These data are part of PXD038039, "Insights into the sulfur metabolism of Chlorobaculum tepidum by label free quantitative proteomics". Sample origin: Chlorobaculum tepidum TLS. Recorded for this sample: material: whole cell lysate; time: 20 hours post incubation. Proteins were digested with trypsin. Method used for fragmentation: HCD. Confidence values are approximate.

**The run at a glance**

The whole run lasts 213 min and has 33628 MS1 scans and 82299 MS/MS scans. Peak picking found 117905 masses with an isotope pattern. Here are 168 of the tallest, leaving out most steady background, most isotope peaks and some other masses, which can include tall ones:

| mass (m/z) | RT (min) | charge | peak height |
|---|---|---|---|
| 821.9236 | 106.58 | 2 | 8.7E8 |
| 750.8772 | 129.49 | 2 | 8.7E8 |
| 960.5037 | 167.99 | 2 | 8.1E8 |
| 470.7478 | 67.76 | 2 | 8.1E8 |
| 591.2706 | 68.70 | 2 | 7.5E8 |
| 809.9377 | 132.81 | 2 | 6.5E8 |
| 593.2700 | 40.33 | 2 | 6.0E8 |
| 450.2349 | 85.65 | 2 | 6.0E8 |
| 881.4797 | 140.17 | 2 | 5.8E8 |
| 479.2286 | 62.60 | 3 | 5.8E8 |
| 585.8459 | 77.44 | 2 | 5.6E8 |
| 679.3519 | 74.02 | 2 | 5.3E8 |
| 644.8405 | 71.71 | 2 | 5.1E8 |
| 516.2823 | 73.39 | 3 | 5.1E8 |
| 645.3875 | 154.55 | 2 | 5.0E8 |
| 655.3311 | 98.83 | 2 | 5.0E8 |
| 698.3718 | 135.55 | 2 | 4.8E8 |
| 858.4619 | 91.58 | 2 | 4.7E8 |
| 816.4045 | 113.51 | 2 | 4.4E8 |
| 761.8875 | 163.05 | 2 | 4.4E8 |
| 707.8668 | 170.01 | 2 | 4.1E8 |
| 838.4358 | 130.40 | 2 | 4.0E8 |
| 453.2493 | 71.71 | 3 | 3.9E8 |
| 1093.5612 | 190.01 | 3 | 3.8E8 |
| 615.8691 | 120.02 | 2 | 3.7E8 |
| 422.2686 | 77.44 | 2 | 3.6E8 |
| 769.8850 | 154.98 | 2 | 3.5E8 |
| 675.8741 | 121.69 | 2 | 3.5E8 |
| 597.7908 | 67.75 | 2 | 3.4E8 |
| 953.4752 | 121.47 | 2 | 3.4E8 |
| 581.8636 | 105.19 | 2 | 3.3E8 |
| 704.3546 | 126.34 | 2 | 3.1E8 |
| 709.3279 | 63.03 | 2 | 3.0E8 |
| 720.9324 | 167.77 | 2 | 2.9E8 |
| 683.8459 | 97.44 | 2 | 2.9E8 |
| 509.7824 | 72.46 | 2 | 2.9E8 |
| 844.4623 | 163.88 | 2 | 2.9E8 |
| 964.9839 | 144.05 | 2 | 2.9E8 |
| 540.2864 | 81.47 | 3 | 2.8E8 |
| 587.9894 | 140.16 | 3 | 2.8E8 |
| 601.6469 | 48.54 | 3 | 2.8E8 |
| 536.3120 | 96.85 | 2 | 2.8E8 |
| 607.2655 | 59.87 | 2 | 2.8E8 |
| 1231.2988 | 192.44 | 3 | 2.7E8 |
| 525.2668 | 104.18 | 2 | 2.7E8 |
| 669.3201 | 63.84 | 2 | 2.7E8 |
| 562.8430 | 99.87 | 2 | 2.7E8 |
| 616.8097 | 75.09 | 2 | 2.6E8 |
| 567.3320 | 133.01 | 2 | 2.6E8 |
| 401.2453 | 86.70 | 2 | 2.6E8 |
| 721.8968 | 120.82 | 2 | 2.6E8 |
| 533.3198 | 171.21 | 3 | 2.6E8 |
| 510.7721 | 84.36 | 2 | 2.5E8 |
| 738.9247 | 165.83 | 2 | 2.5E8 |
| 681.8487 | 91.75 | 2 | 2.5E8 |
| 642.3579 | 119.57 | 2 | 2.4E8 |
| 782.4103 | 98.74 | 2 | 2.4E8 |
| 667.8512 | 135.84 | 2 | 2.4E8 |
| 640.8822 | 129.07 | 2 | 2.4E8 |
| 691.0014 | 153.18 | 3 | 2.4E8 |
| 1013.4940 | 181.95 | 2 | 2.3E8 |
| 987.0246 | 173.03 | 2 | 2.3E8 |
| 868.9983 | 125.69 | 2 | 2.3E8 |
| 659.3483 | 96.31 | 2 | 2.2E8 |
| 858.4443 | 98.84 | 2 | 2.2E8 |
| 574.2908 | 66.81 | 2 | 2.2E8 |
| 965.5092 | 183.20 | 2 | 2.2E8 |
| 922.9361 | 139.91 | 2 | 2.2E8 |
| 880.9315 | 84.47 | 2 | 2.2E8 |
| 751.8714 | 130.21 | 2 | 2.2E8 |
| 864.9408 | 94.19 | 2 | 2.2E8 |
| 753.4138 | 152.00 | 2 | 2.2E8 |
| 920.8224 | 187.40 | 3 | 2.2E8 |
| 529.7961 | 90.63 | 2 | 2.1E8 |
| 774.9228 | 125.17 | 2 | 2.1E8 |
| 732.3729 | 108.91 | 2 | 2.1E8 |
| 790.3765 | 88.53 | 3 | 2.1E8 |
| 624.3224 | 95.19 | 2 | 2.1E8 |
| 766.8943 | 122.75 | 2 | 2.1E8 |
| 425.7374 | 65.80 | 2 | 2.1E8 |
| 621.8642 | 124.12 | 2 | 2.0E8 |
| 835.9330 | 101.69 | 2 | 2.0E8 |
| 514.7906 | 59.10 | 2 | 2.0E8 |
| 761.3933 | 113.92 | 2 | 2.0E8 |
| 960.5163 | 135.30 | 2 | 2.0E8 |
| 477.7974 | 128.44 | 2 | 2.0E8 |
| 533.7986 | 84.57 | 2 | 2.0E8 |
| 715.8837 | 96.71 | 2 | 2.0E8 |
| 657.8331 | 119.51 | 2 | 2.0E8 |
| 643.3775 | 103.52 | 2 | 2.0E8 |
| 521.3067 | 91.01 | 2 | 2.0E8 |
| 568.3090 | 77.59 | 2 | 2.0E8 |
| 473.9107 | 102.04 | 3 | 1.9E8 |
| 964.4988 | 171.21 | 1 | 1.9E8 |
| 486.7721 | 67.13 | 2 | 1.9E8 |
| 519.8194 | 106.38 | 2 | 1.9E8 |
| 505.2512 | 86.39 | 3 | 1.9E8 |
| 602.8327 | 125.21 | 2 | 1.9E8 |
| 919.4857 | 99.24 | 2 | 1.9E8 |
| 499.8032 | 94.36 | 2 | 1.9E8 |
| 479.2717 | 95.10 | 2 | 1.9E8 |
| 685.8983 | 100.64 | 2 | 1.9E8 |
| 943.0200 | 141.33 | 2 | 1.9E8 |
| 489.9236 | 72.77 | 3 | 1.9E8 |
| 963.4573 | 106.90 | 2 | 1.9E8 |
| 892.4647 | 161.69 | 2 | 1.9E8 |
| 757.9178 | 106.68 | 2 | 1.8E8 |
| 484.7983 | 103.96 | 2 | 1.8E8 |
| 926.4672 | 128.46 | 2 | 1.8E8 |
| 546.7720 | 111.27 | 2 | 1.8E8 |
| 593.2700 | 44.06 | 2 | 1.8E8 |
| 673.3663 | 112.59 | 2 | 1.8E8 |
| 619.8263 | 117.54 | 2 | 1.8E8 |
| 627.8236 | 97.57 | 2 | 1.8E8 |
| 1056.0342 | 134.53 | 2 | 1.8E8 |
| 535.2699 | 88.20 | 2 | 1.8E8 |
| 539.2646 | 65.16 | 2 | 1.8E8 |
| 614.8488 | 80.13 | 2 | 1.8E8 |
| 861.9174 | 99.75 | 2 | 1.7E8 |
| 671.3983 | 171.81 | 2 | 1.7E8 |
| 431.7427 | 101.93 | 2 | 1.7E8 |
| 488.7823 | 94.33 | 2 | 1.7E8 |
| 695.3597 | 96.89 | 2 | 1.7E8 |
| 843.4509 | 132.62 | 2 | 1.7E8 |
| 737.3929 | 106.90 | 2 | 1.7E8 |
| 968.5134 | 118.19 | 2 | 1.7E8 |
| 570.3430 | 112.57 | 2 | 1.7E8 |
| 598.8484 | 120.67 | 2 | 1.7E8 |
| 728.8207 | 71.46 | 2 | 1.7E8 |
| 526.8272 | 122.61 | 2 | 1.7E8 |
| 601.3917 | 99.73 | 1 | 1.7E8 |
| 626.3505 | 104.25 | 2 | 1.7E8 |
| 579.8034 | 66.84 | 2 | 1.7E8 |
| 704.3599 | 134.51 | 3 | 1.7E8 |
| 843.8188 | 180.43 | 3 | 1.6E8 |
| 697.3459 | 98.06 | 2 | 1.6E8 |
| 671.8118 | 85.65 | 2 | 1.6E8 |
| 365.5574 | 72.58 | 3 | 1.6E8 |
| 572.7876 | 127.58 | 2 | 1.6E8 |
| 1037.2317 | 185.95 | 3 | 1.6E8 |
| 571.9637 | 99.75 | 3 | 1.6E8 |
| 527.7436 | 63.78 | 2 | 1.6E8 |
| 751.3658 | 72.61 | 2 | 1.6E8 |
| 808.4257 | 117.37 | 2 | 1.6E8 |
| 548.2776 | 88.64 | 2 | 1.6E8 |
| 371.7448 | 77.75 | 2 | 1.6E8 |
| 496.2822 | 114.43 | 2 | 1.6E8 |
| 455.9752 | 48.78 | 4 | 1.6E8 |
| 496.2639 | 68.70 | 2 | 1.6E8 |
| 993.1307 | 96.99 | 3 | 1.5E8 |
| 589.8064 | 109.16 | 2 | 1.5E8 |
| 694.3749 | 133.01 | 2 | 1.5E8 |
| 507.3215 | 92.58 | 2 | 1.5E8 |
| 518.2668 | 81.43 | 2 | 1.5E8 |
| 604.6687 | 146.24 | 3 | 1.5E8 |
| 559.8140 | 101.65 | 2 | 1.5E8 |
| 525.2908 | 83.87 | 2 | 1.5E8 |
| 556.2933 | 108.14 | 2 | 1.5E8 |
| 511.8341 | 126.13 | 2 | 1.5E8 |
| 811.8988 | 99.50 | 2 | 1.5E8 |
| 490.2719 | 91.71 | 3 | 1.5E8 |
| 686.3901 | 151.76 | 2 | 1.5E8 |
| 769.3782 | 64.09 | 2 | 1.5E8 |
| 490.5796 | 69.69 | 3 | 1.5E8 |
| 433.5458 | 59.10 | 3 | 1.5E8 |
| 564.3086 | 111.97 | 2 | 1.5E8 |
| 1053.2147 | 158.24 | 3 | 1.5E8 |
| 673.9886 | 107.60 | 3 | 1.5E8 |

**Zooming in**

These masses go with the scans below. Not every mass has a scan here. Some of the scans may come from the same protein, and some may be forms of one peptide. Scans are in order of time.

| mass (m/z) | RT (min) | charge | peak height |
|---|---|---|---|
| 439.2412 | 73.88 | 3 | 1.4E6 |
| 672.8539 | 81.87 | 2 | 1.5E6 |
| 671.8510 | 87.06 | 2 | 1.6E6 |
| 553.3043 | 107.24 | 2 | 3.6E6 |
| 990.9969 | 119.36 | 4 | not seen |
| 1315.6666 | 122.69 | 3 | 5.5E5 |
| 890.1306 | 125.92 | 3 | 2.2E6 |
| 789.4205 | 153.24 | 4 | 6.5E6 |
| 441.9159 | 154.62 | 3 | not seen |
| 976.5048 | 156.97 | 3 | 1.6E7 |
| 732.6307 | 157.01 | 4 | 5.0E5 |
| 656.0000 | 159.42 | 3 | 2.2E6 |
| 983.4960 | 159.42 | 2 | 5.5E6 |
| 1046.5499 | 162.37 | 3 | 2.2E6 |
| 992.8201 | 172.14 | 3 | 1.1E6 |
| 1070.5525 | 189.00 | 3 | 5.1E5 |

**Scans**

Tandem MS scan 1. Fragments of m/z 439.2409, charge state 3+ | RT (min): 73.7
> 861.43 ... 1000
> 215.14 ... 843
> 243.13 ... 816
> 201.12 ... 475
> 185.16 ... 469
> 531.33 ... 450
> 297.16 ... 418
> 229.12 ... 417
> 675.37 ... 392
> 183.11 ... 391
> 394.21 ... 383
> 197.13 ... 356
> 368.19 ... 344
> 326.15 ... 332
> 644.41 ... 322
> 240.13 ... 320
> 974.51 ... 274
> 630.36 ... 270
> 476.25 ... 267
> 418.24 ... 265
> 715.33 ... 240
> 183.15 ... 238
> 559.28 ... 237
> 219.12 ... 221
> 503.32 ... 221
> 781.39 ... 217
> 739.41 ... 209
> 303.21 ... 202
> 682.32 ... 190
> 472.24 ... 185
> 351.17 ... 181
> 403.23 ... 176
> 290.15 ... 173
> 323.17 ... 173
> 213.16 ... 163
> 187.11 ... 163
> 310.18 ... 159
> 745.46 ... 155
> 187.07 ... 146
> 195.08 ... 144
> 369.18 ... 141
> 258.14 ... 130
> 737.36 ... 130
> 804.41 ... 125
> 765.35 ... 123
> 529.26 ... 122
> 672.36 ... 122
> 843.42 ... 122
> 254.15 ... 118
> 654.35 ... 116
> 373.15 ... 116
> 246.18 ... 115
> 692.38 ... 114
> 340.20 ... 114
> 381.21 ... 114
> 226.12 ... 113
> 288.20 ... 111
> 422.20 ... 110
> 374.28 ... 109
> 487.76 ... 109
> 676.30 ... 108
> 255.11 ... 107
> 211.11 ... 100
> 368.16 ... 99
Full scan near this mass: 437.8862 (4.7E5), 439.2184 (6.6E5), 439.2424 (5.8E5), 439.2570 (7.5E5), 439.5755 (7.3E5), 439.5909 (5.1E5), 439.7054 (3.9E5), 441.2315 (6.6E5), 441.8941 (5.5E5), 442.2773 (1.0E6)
Labelled peaks: 246.18 y2, 374.28 y3, 503.32 y4, 675.37 y6, 804.41 y7, 861.43 y8, 974.51 y9, 487.76 y9++, 243.13 b2, 843.42 y8-H2O, 215.14 a2
Peptide matches:
* LEVLGEGDEKVK - 99%
Protein: Hemagglutinin-related protein (CT0068, Q8KGA0)
Probably mixed in: KDVEVTLIDRK/3 at m/z 439.26, with 303.21 y2, 418.24 y3, 472.24 b4, 531.33 y4, 644.41 y5, 672.36 b6, 745.46 y6

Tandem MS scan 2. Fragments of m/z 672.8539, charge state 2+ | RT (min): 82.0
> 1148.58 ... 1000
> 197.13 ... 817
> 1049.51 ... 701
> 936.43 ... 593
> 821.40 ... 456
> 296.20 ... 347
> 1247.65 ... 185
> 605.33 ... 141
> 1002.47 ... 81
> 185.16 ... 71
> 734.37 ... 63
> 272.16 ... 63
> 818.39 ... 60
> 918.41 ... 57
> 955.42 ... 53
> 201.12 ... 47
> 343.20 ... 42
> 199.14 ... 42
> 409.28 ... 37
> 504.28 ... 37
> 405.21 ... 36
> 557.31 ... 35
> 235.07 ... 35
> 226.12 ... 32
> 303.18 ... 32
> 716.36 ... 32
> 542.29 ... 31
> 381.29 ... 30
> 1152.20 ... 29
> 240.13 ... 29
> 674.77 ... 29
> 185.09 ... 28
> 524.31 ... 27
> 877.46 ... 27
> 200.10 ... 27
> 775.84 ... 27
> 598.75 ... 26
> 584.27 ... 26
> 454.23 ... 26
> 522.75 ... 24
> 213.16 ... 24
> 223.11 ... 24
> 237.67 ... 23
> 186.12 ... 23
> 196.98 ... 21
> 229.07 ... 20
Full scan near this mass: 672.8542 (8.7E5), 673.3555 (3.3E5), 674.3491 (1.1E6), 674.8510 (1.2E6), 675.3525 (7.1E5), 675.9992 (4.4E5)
Labelled peaks: 405.21 y3, 504.28 y4, 605.33 y5, 734.37 y6, 821.40 y7, 936.43 y8, 1049.51 y9, 1148.58 y10, 1247.65 y11, 197.13 b2, 296.20 b3, 409.28 b4, 524.31 b5, 716.36 y6-H2O, 918.41 y8-H2O, 381.29 a4, 185.16 internal-VL-CO, 199.14 internal-VV, 201.12 internal-TV, 213.16 internal-VL
Peptide matches:
* PVVLDSETVTER - 99%
Protein: Cation efflux family protein (CT0538, Q8KEZ4)

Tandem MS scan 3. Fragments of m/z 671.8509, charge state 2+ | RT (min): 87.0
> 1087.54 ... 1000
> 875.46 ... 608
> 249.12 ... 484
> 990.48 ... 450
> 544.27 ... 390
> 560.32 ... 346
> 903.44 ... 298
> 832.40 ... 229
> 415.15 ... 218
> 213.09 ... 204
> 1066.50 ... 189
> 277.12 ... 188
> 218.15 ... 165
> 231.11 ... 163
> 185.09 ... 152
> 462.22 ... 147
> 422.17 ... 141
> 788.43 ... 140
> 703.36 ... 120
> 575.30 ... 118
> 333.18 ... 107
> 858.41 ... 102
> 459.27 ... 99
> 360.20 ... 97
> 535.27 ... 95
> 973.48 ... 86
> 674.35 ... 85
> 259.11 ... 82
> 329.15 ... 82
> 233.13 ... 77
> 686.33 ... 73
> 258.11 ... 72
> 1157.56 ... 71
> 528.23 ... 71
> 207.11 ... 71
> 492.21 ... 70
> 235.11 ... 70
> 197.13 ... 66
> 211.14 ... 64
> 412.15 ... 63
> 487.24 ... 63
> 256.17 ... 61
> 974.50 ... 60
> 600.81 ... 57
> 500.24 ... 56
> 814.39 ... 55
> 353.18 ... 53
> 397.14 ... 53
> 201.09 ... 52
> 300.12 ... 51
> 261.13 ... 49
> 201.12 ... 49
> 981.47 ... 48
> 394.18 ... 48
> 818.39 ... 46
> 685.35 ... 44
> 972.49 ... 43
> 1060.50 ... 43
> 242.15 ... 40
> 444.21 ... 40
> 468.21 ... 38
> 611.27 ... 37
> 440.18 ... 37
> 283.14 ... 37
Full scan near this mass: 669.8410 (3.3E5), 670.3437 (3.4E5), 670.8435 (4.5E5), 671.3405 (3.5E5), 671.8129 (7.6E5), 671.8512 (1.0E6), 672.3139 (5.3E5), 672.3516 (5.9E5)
Labelled peaks: 360.20 y3, 459.27 y4, 560.32 y5, 788.43 y7, 875.46 y8, 990.48 y9, 1087.54 y10, 544.27 y10++, 600.81 y11++, 256.17 b3, 535.27 y10-H2O++, 185.09 internal-PD-CO, 201.12 internal-TV, 211.14 internal-LP, 213.09 internal-PD, 300.12 internal-PDS, 415.15 internal-PDSD, 528.23 internal-PDSDI
Peptide matches:
* AALPDSDITVNAR - 99%
Protein: Cation efflux family protein (CT0538, Q8KEZ4)

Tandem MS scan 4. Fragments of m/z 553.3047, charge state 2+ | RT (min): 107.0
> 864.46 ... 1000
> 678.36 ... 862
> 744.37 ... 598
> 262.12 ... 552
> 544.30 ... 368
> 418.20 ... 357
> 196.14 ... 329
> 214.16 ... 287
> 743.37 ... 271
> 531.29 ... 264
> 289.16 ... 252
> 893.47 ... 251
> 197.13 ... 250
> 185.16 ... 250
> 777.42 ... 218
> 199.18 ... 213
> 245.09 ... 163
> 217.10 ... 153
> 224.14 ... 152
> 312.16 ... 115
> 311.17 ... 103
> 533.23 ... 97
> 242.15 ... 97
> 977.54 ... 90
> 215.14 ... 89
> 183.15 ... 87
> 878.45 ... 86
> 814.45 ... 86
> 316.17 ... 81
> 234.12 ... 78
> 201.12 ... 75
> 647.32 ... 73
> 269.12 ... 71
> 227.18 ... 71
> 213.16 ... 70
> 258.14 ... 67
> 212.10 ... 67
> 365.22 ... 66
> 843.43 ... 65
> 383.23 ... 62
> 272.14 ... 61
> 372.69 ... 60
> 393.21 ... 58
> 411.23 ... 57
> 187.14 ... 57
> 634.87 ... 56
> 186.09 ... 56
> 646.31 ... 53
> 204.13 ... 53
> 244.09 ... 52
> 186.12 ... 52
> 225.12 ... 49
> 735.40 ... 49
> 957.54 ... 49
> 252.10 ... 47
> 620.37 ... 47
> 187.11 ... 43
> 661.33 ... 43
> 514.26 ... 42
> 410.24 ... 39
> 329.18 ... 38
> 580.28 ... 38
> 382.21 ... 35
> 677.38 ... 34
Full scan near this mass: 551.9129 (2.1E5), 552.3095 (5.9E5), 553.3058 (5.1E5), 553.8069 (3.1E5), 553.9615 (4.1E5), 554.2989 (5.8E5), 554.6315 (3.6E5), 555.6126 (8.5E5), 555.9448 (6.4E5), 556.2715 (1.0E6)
Labelled peaks: 289.16 y2, 418.20 y3, 531.29 y4, 678.36 y5, 777.42 y6, 864.46 y7, 977.54 y8, 242.15 b2, 329.18 b3, 272.14 y2-NH3, 514.26 y4-NH3, 661.33 y5-NH3, 224.14 b2-H2O, 225.12 b2-NH3, 311.17 b3-H2O, 312.16 b3-NH3, 410.24 b4-H2O, 411.23 b4-NH3, 214.16 a2, 544.30 prec-H2O++, 187.11 internal-SV, 201.12 internal-LS, 244.09 internal-EN
Peptide matches:
* QLSVFLENR - 99%
Protein: ACT domain-containing protein (CT0111, Q8KG57)

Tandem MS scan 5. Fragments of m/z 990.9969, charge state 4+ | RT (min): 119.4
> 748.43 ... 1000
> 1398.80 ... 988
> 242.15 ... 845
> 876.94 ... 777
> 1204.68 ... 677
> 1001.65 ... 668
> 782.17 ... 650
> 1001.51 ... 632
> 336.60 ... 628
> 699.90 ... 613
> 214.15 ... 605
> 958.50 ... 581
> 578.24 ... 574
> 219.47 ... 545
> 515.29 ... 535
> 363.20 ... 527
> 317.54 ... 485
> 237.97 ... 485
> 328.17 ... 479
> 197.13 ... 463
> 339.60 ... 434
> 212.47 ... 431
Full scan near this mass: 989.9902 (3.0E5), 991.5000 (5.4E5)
Labelled peaks: 1204.68 y12, 1398.80 y14, 699.90 y14++, 748.43 y15++, 363.20 internal-PPPA
Peptide matches:
* (+42.01)-M(+15.99)SGTAWANGTEVPPPAPSTYTPPPPPPPVETPAPAPVVK - 60%
Protein: Hemagglutinin-related protein (CT0068, Q8KGA0), if the peptide is right

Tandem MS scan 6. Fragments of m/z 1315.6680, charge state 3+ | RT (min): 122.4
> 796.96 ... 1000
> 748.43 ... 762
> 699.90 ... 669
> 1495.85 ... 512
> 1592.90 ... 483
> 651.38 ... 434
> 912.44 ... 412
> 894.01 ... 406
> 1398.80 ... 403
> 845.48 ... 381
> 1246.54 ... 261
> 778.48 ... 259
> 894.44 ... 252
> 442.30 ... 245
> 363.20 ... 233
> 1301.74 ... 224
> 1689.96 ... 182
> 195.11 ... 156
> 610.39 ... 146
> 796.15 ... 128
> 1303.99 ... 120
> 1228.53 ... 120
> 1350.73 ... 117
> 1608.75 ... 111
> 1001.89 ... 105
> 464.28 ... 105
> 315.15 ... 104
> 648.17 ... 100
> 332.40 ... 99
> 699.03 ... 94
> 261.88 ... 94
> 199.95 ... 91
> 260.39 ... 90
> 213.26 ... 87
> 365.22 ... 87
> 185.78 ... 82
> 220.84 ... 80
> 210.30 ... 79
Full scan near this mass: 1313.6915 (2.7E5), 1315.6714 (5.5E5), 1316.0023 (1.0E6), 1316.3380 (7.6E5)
Labelled peaks: 442.30 y4, 610.39 y6, 778.48 y8, 1301.74 y13, 651.38 y13++, 1398.80 y14, 699.90 y14++, 1495.85 y15, 748.43 y15++, 1592.90 y16, 796.96 y16++, 1689.96 y17, 845.48 y17++, 894.01 y18++, 195.11 internal-PP, 363.20 internal-PPPA, 365.22 internal-PAPV, 464.28 internal-PAPVV
Peptide matches:
* (+42.01)-MSGTAWANGTEVPPPAPSTYTPPPPPPPVETPAPAPVVK - 60%
Protein: Hemagglutinin-related protein (CT0068, Q8KGA0), if the peptide is right

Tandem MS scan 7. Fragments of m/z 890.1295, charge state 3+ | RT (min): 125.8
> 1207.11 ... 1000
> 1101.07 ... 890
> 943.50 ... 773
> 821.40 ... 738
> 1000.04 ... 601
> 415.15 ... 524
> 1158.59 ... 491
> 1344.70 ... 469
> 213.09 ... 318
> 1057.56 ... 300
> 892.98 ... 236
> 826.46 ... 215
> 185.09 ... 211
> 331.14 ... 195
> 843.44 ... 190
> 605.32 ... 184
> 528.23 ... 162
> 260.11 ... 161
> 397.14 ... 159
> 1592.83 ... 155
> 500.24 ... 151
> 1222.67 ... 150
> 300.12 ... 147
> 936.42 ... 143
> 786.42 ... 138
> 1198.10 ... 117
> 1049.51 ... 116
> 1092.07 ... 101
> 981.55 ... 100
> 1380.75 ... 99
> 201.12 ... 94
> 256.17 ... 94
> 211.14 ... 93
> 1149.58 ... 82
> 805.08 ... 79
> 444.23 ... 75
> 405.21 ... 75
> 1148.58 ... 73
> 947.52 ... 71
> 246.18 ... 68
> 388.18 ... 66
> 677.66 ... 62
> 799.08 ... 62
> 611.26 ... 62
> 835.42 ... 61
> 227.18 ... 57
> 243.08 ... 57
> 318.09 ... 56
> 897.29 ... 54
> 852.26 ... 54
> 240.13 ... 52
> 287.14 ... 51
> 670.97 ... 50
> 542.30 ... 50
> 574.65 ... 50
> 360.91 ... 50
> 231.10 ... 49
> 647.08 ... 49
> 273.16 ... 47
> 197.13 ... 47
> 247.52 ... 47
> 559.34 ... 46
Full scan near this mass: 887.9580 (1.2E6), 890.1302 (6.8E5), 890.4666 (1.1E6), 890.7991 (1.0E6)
Relative to scan 2, the neutral mass is about 1323.67 Da heavier. Recurring here: that scan's y3, y5, y7, y8, y9 and y10.
Labelled peaks: 405.21 y3, 605.32 y5, 821.40 y7, 936.42 y8, 1049.51 y9, 1148.58 y10, 1344.70 y12, 786.42 y14++, 843.44 y15++, 892.98 y16++, 943.50 y17++, 1000.04 y18++, 1057.56 y19++, 1101.07 y20++, 1158.59 y21++, 1207.11 y22++, 805.08 y22+++, 256.17 b3, 287.14 y2-NH3, 388.18 y3-NH3, 1092.07 y20-H2O++, 1149.58 y21-H2O++, 1198.10 y22-H2O++, 185.09 internal-PD-CO, 197.13 internal-PV, 201.12 internal-TV, 211.14 internal-LP, 213.09 internal-PD, 231.10 internal-ET, 300.12 internal-PDS, 318.09 internal-DSD, 415.15 internal-PDSD, 528.23 internal-PDSDI
Peptide matches:
* AALPDSDITVNARPVVLDSETVTER - 99%
Protein: Cation efflux family protein (CT0538, Q8KEZ4)

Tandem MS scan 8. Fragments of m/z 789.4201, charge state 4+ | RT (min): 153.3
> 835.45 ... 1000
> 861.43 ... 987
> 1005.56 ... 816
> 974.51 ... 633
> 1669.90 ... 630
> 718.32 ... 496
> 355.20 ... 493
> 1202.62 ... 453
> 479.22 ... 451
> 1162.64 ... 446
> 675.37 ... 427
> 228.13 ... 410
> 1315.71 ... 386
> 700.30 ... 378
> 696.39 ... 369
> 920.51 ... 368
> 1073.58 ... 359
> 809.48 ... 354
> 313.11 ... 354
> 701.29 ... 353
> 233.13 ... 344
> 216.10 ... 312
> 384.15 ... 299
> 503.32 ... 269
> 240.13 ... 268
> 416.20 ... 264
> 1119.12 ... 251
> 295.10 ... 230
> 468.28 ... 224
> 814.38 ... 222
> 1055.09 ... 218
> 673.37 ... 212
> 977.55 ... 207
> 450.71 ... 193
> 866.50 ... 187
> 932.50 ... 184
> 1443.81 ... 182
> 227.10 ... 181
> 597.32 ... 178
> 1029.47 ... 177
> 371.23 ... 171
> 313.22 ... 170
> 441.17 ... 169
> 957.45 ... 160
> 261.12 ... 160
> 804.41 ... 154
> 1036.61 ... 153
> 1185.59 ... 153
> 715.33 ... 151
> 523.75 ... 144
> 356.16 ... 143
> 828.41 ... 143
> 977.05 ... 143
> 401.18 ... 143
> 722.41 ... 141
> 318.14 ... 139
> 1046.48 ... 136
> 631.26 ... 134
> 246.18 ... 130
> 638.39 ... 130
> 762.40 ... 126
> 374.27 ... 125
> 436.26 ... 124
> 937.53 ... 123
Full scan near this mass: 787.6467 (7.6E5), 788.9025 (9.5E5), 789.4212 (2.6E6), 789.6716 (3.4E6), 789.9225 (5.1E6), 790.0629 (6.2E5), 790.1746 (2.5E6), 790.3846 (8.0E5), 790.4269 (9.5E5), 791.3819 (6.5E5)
Against scan 1, this peptide measures about 1838.95 Da heavier. Shared peaks include that scan's y2, y3, y4, y6, y7, y8 and y9.
Labelled peaks: 246.18 y2, 374.27 y3, 503.32 y4, 675.37 y6, 804.41 y7, 861.43 y8, 974.51 y9, 1073.58 y10, 1202.62 y11, 1315.71 y12, 1443.81 y13, 722.41 y13++, 1669.90 y15, 835.45 y15++, 920.51 y17++, 1005.56 y19++, 1055.09 y20++, 1119.12 y22++, 1162.64 y23++, 216.10 b2, 401.18 b4, 718.32 b7, 1046.48 b11, 1185.59 y11-NH3, 313.11 b3-NH3, 384.15 b4-NH3, 441.17 b5-NH3, 700.30 b7-H2O, 701.29 b7-NH3, 814.38 b8-NH3, 957.45 b10-H2O, 1029.47 b11-NH3, 227.10 internal-PE, 228.13 internal-GAV, 233.13 internal-PY-CO, 261.12 internal-PY, 318.14 internal-GPY, 355.20 internal-PEK, 371.23 internal-EKL, 468.28 internal-LPEK, 597.32 internal-PEKLE, 696.39 internal-PEKLEV
Peptide matches:
* QSNAGPYISGAVGLGLPEKLEVLGEGDEKVK - 99%
Protein: Hemagglutinin-related protein (CT0068, Q8KGA0)

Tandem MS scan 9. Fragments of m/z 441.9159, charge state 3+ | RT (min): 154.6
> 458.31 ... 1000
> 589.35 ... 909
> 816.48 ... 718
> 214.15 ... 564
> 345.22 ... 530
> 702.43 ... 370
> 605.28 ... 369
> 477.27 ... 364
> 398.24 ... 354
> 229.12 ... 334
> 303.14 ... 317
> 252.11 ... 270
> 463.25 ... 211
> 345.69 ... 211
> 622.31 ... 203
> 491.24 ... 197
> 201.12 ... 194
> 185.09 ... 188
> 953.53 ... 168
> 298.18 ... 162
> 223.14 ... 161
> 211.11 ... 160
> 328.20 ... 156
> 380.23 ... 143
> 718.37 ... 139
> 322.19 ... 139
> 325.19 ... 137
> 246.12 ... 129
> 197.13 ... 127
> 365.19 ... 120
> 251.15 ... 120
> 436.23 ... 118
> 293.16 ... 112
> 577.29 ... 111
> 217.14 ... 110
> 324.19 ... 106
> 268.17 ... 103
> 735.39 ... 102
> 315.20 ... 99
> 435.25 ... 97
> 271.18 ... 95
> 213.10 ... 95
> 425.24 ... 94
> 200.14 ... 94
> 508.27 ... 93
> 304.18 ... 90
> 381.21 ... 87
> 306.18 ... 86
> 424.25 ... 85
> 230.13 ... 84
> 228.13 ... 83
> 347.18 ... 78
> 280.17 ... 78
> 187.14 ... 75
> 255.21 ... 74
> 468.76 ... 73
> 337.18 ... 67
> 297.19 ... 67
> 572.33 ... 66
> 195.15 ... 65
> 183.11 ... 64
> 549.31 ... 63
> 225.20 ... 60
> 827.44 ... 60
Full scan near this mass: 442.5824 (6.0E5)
Labelled peaks: 345.22 y3, 458.31 y4, 589.35 y5, 702.43 y6, 816.48 y7, 953.53 y8, 477.27 y8++, 508.27 b4, 622.31 b5, 735.39 b6, 271.18 y2-NH3, 328.20 y3-NH3, 572.33 y5-NH3, 468.76 y8-NH3++, 605.28 b5-NH3, 303.14 b5-NH3++, 718.37 b6-NH3, 230.13 a2, 200.14 internal-NI-CO, 228.13 internal-NI, 251.15 internal-IH, 252.11 internal-HN, 322.19 internal-AIH, 365.19 internal-IHN, 436.23 internal-AIHN
Peptide matches:
* WAIHNIMLGLR - 99%
Protein: Hemagglutinin-related protein (CT0068, Q8KGA0)

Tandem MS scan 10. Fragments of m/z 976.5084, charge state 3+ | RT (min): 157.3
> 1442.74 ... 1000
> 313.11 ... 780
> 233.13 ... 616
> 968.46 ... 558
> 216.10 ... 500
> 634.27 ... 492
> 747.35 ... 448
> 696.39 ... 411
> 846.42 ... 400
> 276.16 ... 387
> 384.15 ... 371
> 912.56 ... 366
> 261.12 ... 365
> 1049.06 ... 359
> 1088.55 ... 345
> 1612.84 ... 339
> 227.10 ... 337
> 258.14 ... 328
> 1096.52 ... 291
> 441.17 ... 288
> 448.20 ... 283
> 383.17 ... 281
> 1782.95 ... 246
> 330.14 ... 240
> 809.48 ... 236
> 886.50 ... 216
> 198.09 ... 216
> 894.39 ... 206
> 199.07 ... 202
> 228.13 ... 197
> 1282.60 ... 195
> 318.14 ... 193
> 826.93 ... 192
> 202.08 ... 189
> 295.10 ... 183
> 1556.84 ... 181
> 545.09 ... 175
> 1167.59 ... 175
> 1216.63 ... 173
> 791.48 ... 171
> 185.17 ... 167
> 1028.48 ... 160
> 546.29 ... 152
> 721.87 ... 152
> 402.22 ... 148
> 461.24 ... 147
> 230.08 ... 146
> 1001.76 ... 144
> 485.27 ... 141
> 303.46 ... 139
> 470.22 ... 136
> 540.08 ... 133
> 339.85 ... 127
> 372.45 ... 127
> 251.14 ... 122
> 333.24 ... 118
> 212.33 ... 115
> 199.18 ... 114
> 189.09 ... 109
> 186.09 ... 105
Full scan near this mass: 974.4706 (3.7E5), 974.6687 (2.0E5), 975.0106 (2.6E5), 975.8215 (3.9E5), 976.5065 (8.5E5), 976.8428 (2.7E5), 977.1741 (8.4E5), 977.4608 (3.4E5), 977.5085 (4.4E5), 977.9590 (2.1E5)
Relative to scan 8, this peptide measures about 227.15 Da lighter. Shared peaks include that scan's b2. Shifted by that mass: that scan's y8 to 634.27 (y6 here), y9 to 747.35 (y7 here), y10 to 846.42 (y8 here), y12 to 1088.55 (y10 here), y15 to 1442.74 (y13 here).
Labelled peaks: 276.16 y2, 448.20 y4, 634.27 y6, 747.35 y7, 846.42 y8, 1088.55 y10, 1216.63 y11, 1442.74 y13, 721.87 y13++, 1612.84 y15, 1782.95 y17, 1049.06 y21++, 216.10 b2, 330.14 b3, 258.14 y2-H2O, 198.09 b2-H2O, 199.07 b2-NH3, 313.11 b3-NH3, 383.17 b4-H2O, 384.15 b4-NH3, 441.17 b5-NH3, 1028.48 b11-H2O, 186.09 internal-NA, 202.08 internal-SN, 227.10 internal-PE, 228.13 internal-GAV, 233.13 internal-PY-CO, 261.12 internal-PY, 318.14 internal-GPY, 461.24 internal-PYIS, 696.39 internal-PEKLEV
Peptide matches:
* QSNAGPYISGAVGLGLPEKLEVLGEGDEK - 90%
Protein: Hemagglutinin-related protein (CT0068, Q8KGA0)

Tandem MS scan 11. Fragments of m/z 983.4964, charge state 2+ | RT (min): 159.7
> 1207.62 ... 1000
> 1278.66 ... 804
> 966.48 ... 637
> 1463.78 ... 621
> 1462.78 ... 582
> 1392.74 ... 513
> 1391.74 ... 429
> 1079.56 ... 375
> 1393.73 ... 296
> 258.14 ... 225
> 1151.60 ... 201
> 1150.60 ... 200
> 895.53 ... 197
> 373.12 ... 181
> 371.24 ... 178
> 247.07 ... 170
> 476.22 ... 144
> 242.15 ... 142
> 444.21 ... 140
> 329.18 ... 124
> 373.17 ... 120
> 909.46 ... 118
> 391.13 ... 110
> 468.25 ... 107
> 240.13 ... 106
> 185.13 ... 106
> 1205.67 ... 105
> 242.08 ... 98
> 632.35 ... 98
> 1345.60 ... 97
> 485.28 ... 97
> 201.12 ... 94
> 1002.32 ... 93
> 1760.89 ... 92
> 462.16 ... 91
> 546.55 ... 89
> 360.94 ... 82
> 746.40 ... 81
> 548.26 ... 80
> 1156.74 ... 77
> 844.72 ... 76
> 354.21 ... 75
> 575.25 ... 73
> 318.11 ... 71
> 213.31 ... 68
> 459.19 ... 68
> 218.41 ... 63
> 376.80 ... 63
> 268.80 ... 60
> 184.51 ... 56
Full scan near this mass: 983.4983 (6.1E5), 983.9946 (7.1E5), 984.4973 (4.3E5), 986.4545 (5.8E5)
Labelled peaks: 371.24 y3, 485.28 y4, 632.35 y5, 746.40 y6, 909.46 y7, 966.48 y8, 1079.56 y9, 1150.60 y10, 1207.62 y11, 1278.66 y12, 1391.74 y13, 1462.78 y14, 247.07 b2, 391.13 b4, 575.25 b6, 354.21 y3-NH3, 468.25 y4-NH3, 373.12 b4-H2O, 185.13 internal-IA, 240.13 internal-SGI-H2O, 242.15 internal-GIA, 258.14 internal-SGI, 329.18 internal-SGIA, 373.17 internal-DSGI, 1151.60 y10 M+1, 1392.74 y13 M+1, 1463.78 y14 M+1
Peptide matches:
* MDSGIALAGALGYNFNPVR - 99%
Protein: Hemagglutinin-related protein (CT0068, Q8KGA0)

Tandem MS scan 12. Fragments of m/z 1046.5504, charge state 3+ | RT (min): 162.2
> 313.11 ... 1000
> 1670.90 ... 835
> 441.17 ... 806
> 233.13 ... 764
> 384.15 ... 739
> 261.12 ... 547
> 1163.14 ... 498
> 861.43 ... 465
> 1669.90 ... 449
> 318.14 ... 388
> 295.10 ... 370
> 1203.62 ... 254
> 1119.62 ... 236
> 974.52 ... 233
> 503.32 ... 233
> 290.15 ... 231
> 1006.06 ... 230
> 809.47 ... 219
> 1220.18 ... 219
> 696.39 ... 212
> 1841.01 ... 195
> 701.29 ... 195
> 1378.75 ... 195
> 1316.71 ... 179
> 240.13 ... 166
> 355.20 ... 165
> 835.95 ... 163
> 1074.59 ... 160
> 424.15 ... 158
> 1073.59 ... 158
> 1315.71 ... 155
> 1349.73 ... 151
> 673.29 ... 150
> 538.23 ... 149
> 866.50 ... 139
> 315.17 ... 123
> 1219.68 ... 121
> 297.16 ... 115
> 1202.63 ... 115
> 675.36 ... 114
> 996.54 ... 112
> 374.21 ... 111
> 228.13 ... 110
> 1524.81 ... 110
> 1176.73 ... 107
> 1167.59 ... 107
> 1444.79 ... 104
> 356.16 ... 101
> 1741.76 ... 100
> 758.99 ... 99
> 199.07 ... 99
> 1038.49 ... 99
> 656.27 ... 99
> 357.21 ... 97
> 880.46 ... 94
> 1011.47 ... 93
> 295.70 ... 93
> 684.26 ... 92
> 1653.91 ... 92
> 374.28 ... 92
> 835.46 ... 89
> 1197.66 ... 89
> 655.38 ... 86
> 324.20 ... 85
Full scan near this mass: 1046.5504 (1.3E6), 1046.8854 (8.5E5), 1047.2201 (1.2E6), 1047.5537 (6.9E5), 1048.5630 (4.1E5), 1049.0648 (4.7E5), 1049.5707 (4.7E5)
Compared with scan 8, this peptide measures about 17.02 Da lighter. The peaks in common include that scan's y6, y8, y9, y10, y11, y12, y15 and y15++. Moved by the same mass: that scan's b2 to 199.07, b4 to 384.15, b7 to 701.29.
Labelled peaks: 374.28 y3, 503.32 y4, 675.36 y6, 861.43 y8, 974.52 y9, 1073.59 y10, 1202.63 y11, 1315.71 y12, 1669.90 y15, 835.46 y15++, 199.07 b2, 313.11 b3, 384.15 b4, 441.17 b5, 538.23 b6, 701.29 b7, 996.54 y19-H2O++, 295.10 b3-H2O, 424.15 b5-NH3, 684.26 b7-NH3, 356.16 a4, 673.29 a7, 228.13 internal-GAV, 233.13 internal-PY-CO, 261.12 internal-PY, 315.17 internal-SGAV, 318.14 internal-GPY, 355.20 internal-PEK, 357.21 internal-EKV, 374.21 internal-PYI, 696.39 internal-PEKLEV, 1074.59 y10 M+1, 1316.71 y12 M+1, 1670.90 y15 M+1
Peptide matches:
* (-17.03)-QSNAGPYISGAVGLGLPEKLEVLGEGDEKVK - 99%
Protein: Hemagglutinin-related protein (CT0068, Q8KGA0)

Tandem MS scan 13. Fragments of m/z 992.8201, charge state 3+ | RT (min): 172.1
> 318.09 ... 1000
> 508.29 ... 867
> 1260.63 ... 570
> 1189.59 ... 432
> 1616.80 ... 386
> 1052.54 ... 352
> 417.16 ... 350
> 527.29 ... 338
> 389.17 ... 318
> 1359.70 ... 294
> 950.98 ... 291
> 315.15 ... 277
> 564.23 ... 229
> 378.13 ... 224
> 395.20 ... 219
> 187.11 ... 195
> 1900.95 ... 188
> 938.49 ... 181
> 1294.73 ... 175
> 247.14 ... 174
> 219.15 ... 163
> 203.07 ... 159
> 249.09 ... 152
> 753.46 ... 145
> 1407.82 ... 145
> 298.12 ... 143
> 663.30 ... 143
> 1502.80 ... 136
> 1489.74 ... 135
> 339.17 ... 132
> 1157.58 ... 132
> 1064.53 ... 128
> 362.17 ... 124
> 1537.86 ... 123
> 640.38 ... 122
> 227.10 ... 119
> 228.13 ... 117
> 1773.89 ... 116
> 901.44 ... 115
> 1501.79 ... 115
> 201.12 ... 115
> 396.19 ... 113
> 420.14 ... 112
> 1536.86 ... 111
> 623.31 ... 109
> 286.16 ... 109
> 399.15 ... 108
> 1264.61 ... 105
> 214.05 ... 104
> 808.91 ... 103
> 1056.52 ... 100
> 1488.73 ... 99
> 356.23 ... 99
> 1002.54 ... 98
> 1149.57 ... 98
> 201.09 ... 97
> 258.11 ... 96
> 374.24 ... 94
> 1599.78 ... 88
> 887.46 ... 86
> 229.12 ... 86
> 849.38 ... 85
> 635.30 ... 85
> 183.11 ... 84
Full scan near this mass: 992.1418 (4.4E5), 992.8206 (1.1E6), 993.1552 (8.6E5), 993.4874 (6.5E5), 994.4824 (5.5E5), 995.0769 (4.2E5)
Labelled peaks: 395.20 y3, 508.29 y4, 623.31 y5, 938.49 y8, 1052.54 y9, 1189.59 y10, 1260.63 y11, 1359.70 y12, 1616.80 y15, 808.91 y15++, 1900.95 y19, 950.98 y19++, 1157.58 y22++, 203.07 b2, 318.09 b3, 417.16 b4, 564.23 b5, 663.30 b6, 849.38 b7, 1599.78 y15-NH3, 399.15 b4-H2O, 389.17 a4, 635.30 a6, 1488.73 prec++, 201.09 internal-AE, 201.12 internal-EV-CO, 219.15 internal-VF-CO, 228.13 internal-QV, 229.12 internal-EV, 247.14 internal-VF, 258.11 internal-GAE, 286.16 internal-VW, 315.15 internal-WQ, 362.17 internal-DVF
Peptide matches:
* SDDVFVWQVGAGVGAEVAHNTTLDLGYR - 99%
Protein: Hemagglutinin-related protein (CT0068, Q8KGA0)

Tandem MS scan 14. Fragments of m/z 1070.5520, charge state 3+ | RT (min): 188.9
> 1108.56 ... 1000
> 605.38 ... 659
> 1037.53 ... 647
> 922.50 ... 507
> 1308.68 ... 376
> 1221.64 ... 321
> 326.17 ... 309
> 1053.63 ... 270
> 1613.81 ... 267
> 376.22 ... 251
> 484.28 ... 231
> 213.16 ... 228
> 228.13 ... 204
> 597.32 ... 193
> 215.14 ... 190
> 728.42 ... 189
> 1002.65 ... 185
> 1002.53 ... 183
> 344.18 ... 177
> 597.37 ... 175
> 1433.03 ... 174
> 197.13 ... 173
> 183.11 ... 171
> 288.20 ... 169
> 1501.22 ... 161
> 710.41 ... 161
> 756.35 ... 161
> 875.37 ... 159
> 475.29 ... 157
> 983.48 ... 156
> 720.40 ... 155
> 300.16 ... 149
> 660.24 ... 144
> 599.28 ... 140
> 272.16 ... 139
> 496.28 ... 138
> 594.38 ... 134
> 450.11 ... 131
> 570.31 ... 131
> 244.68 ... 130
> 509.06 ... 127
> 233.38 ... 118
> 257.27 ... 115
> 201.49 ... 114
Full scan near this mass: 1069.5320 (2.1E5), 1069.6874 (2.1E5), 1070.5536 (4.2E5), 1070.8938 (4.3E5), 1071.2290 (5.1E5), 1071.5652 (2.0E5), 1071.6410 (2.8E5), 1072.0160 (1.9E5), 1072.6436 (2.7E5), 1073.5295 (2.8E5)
Labelled peaks: 288.20 y2, 605.38 y5, 720.40 y6, 922.50 y8, 1037.53 y9, 1108.56 y10, 1221.64 y11, 1308.68 y12, 1613.81 y15, 215.14 b2, 344.18 b3, 728.42 b7, 197.13 b2-H2O, 326.17 b3-H2O, 597.32 b6-H2O, 710.41 b7-H2O, 228.13 internal-IN, 272.16 internal-LTG, 300.16 internal-LAD
Peptide matches:
* LTELTGILADNDINISAFSIADTTDFGILR - 90%
Protein: ACT domain-containing protein (CT0111, Q8KG57)

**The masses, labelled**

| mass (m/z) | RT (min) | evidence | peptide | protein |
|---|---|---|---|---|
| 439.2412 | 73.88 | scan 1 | LEVLGEGDEKVK | Hemagglutinin-related protein (Q8KGA0) |
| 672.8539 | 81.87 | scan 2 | PVVLDSETVTER | Cation efflux family protein (Q8KEZ4) |
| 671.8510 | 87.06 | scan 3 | AALPDSDITVNAR | Cation efflux family protein (Q8KEZ4) |
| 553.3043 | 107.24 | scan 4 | QLSVFLENR | ACT domain-containing protein (Q8KG57) |
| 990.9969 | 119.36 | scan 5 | (+42.01)-M(+15.99)SGTAWANGTEVPPPAPSTYTPPPPPPPVETPAPAPVVK (uncertain) | Hemagglutinin-related protein (Q8KGA0), if the peptide is right |
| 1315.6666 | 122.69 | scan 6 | (+42.01)-MSGTAWANGTEVPPPAPSTYTPPPPPPPVETPAPAPVVK (uncertain) | Hemagglutinin-related protein (Q8KGA0), if the peptide is right |
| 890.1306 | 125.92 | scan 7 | AALPDSDITVNARPVVLDSETVTER | Cation efflux family protein (Q8KEZ4) |
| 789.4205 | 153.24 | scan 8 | QSNAGPYISGAVGLGLPEKLEVLGEGDEKVK | Hemagglutinin-related protein (Q8KGA0) |
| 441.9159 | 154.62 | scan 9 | WAIHNIMLGLR | Hemagglutinin-related protein (Q8KGA0) |
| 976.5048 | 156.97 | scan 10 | QSNAGPYISGAVGLGLPEKLEVLGEGDEK | Hemagglutinin-related protein (Q8KGA0) |
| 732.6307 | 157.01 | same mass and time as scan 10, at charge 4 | QSNAGPYISGAVGLGLPEKLEVLGEGDEK | Hemagglutinin-related protein (Q8KGA0) |
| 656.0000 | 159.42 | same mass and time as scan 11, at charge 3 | MDSGIALAGALGYNFNPVR | Hemagglutinin-related protein (Q8KGA0) |
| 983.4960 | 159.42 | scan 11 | MDSGIALAGALGYNFNPVR | Hemagglutinin-related protein (Q8KGA0) |
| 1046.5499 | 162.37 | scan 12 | (-17.03)-QSNAGPYISGAVGLGLPEKLEVLGEGDEKVK | Hemagglutinin-related protein (Q8KGA0) |
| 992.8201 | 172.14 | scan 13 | SDDVFVWQVGAGVGAEVAHNTTLDLGYR | Hemagglutinin-related protein (Q8KGA0) |
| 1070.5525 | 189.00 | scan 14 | LTELTGILADNDINISAFSIADTTDFGILR | ACT domain-containing protein (Q8KG57) |

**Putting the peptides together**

- Scans 1, 8, 9, 10, 11, 12 and 13: 6 peptides of Hemagglutinin-related protein (CT0068, Q8KGA0). These scans cover residues 40-89, 151-178 and 196-206 of its 209 residues. Scans 5 and 6 may belong here too.
- Scans 2, 3 and 7: 3 peptides of Cation efflux family protein (CT0538, Q8KEZ4). These scans cover residues 273-297 of its 463 residues.
- Scans 4 and 14: 2 peptides of ACT domain-containing protein (CT0111, Q8KG57). These scans cover residues 5-13 and 17-46 of its 142 residues.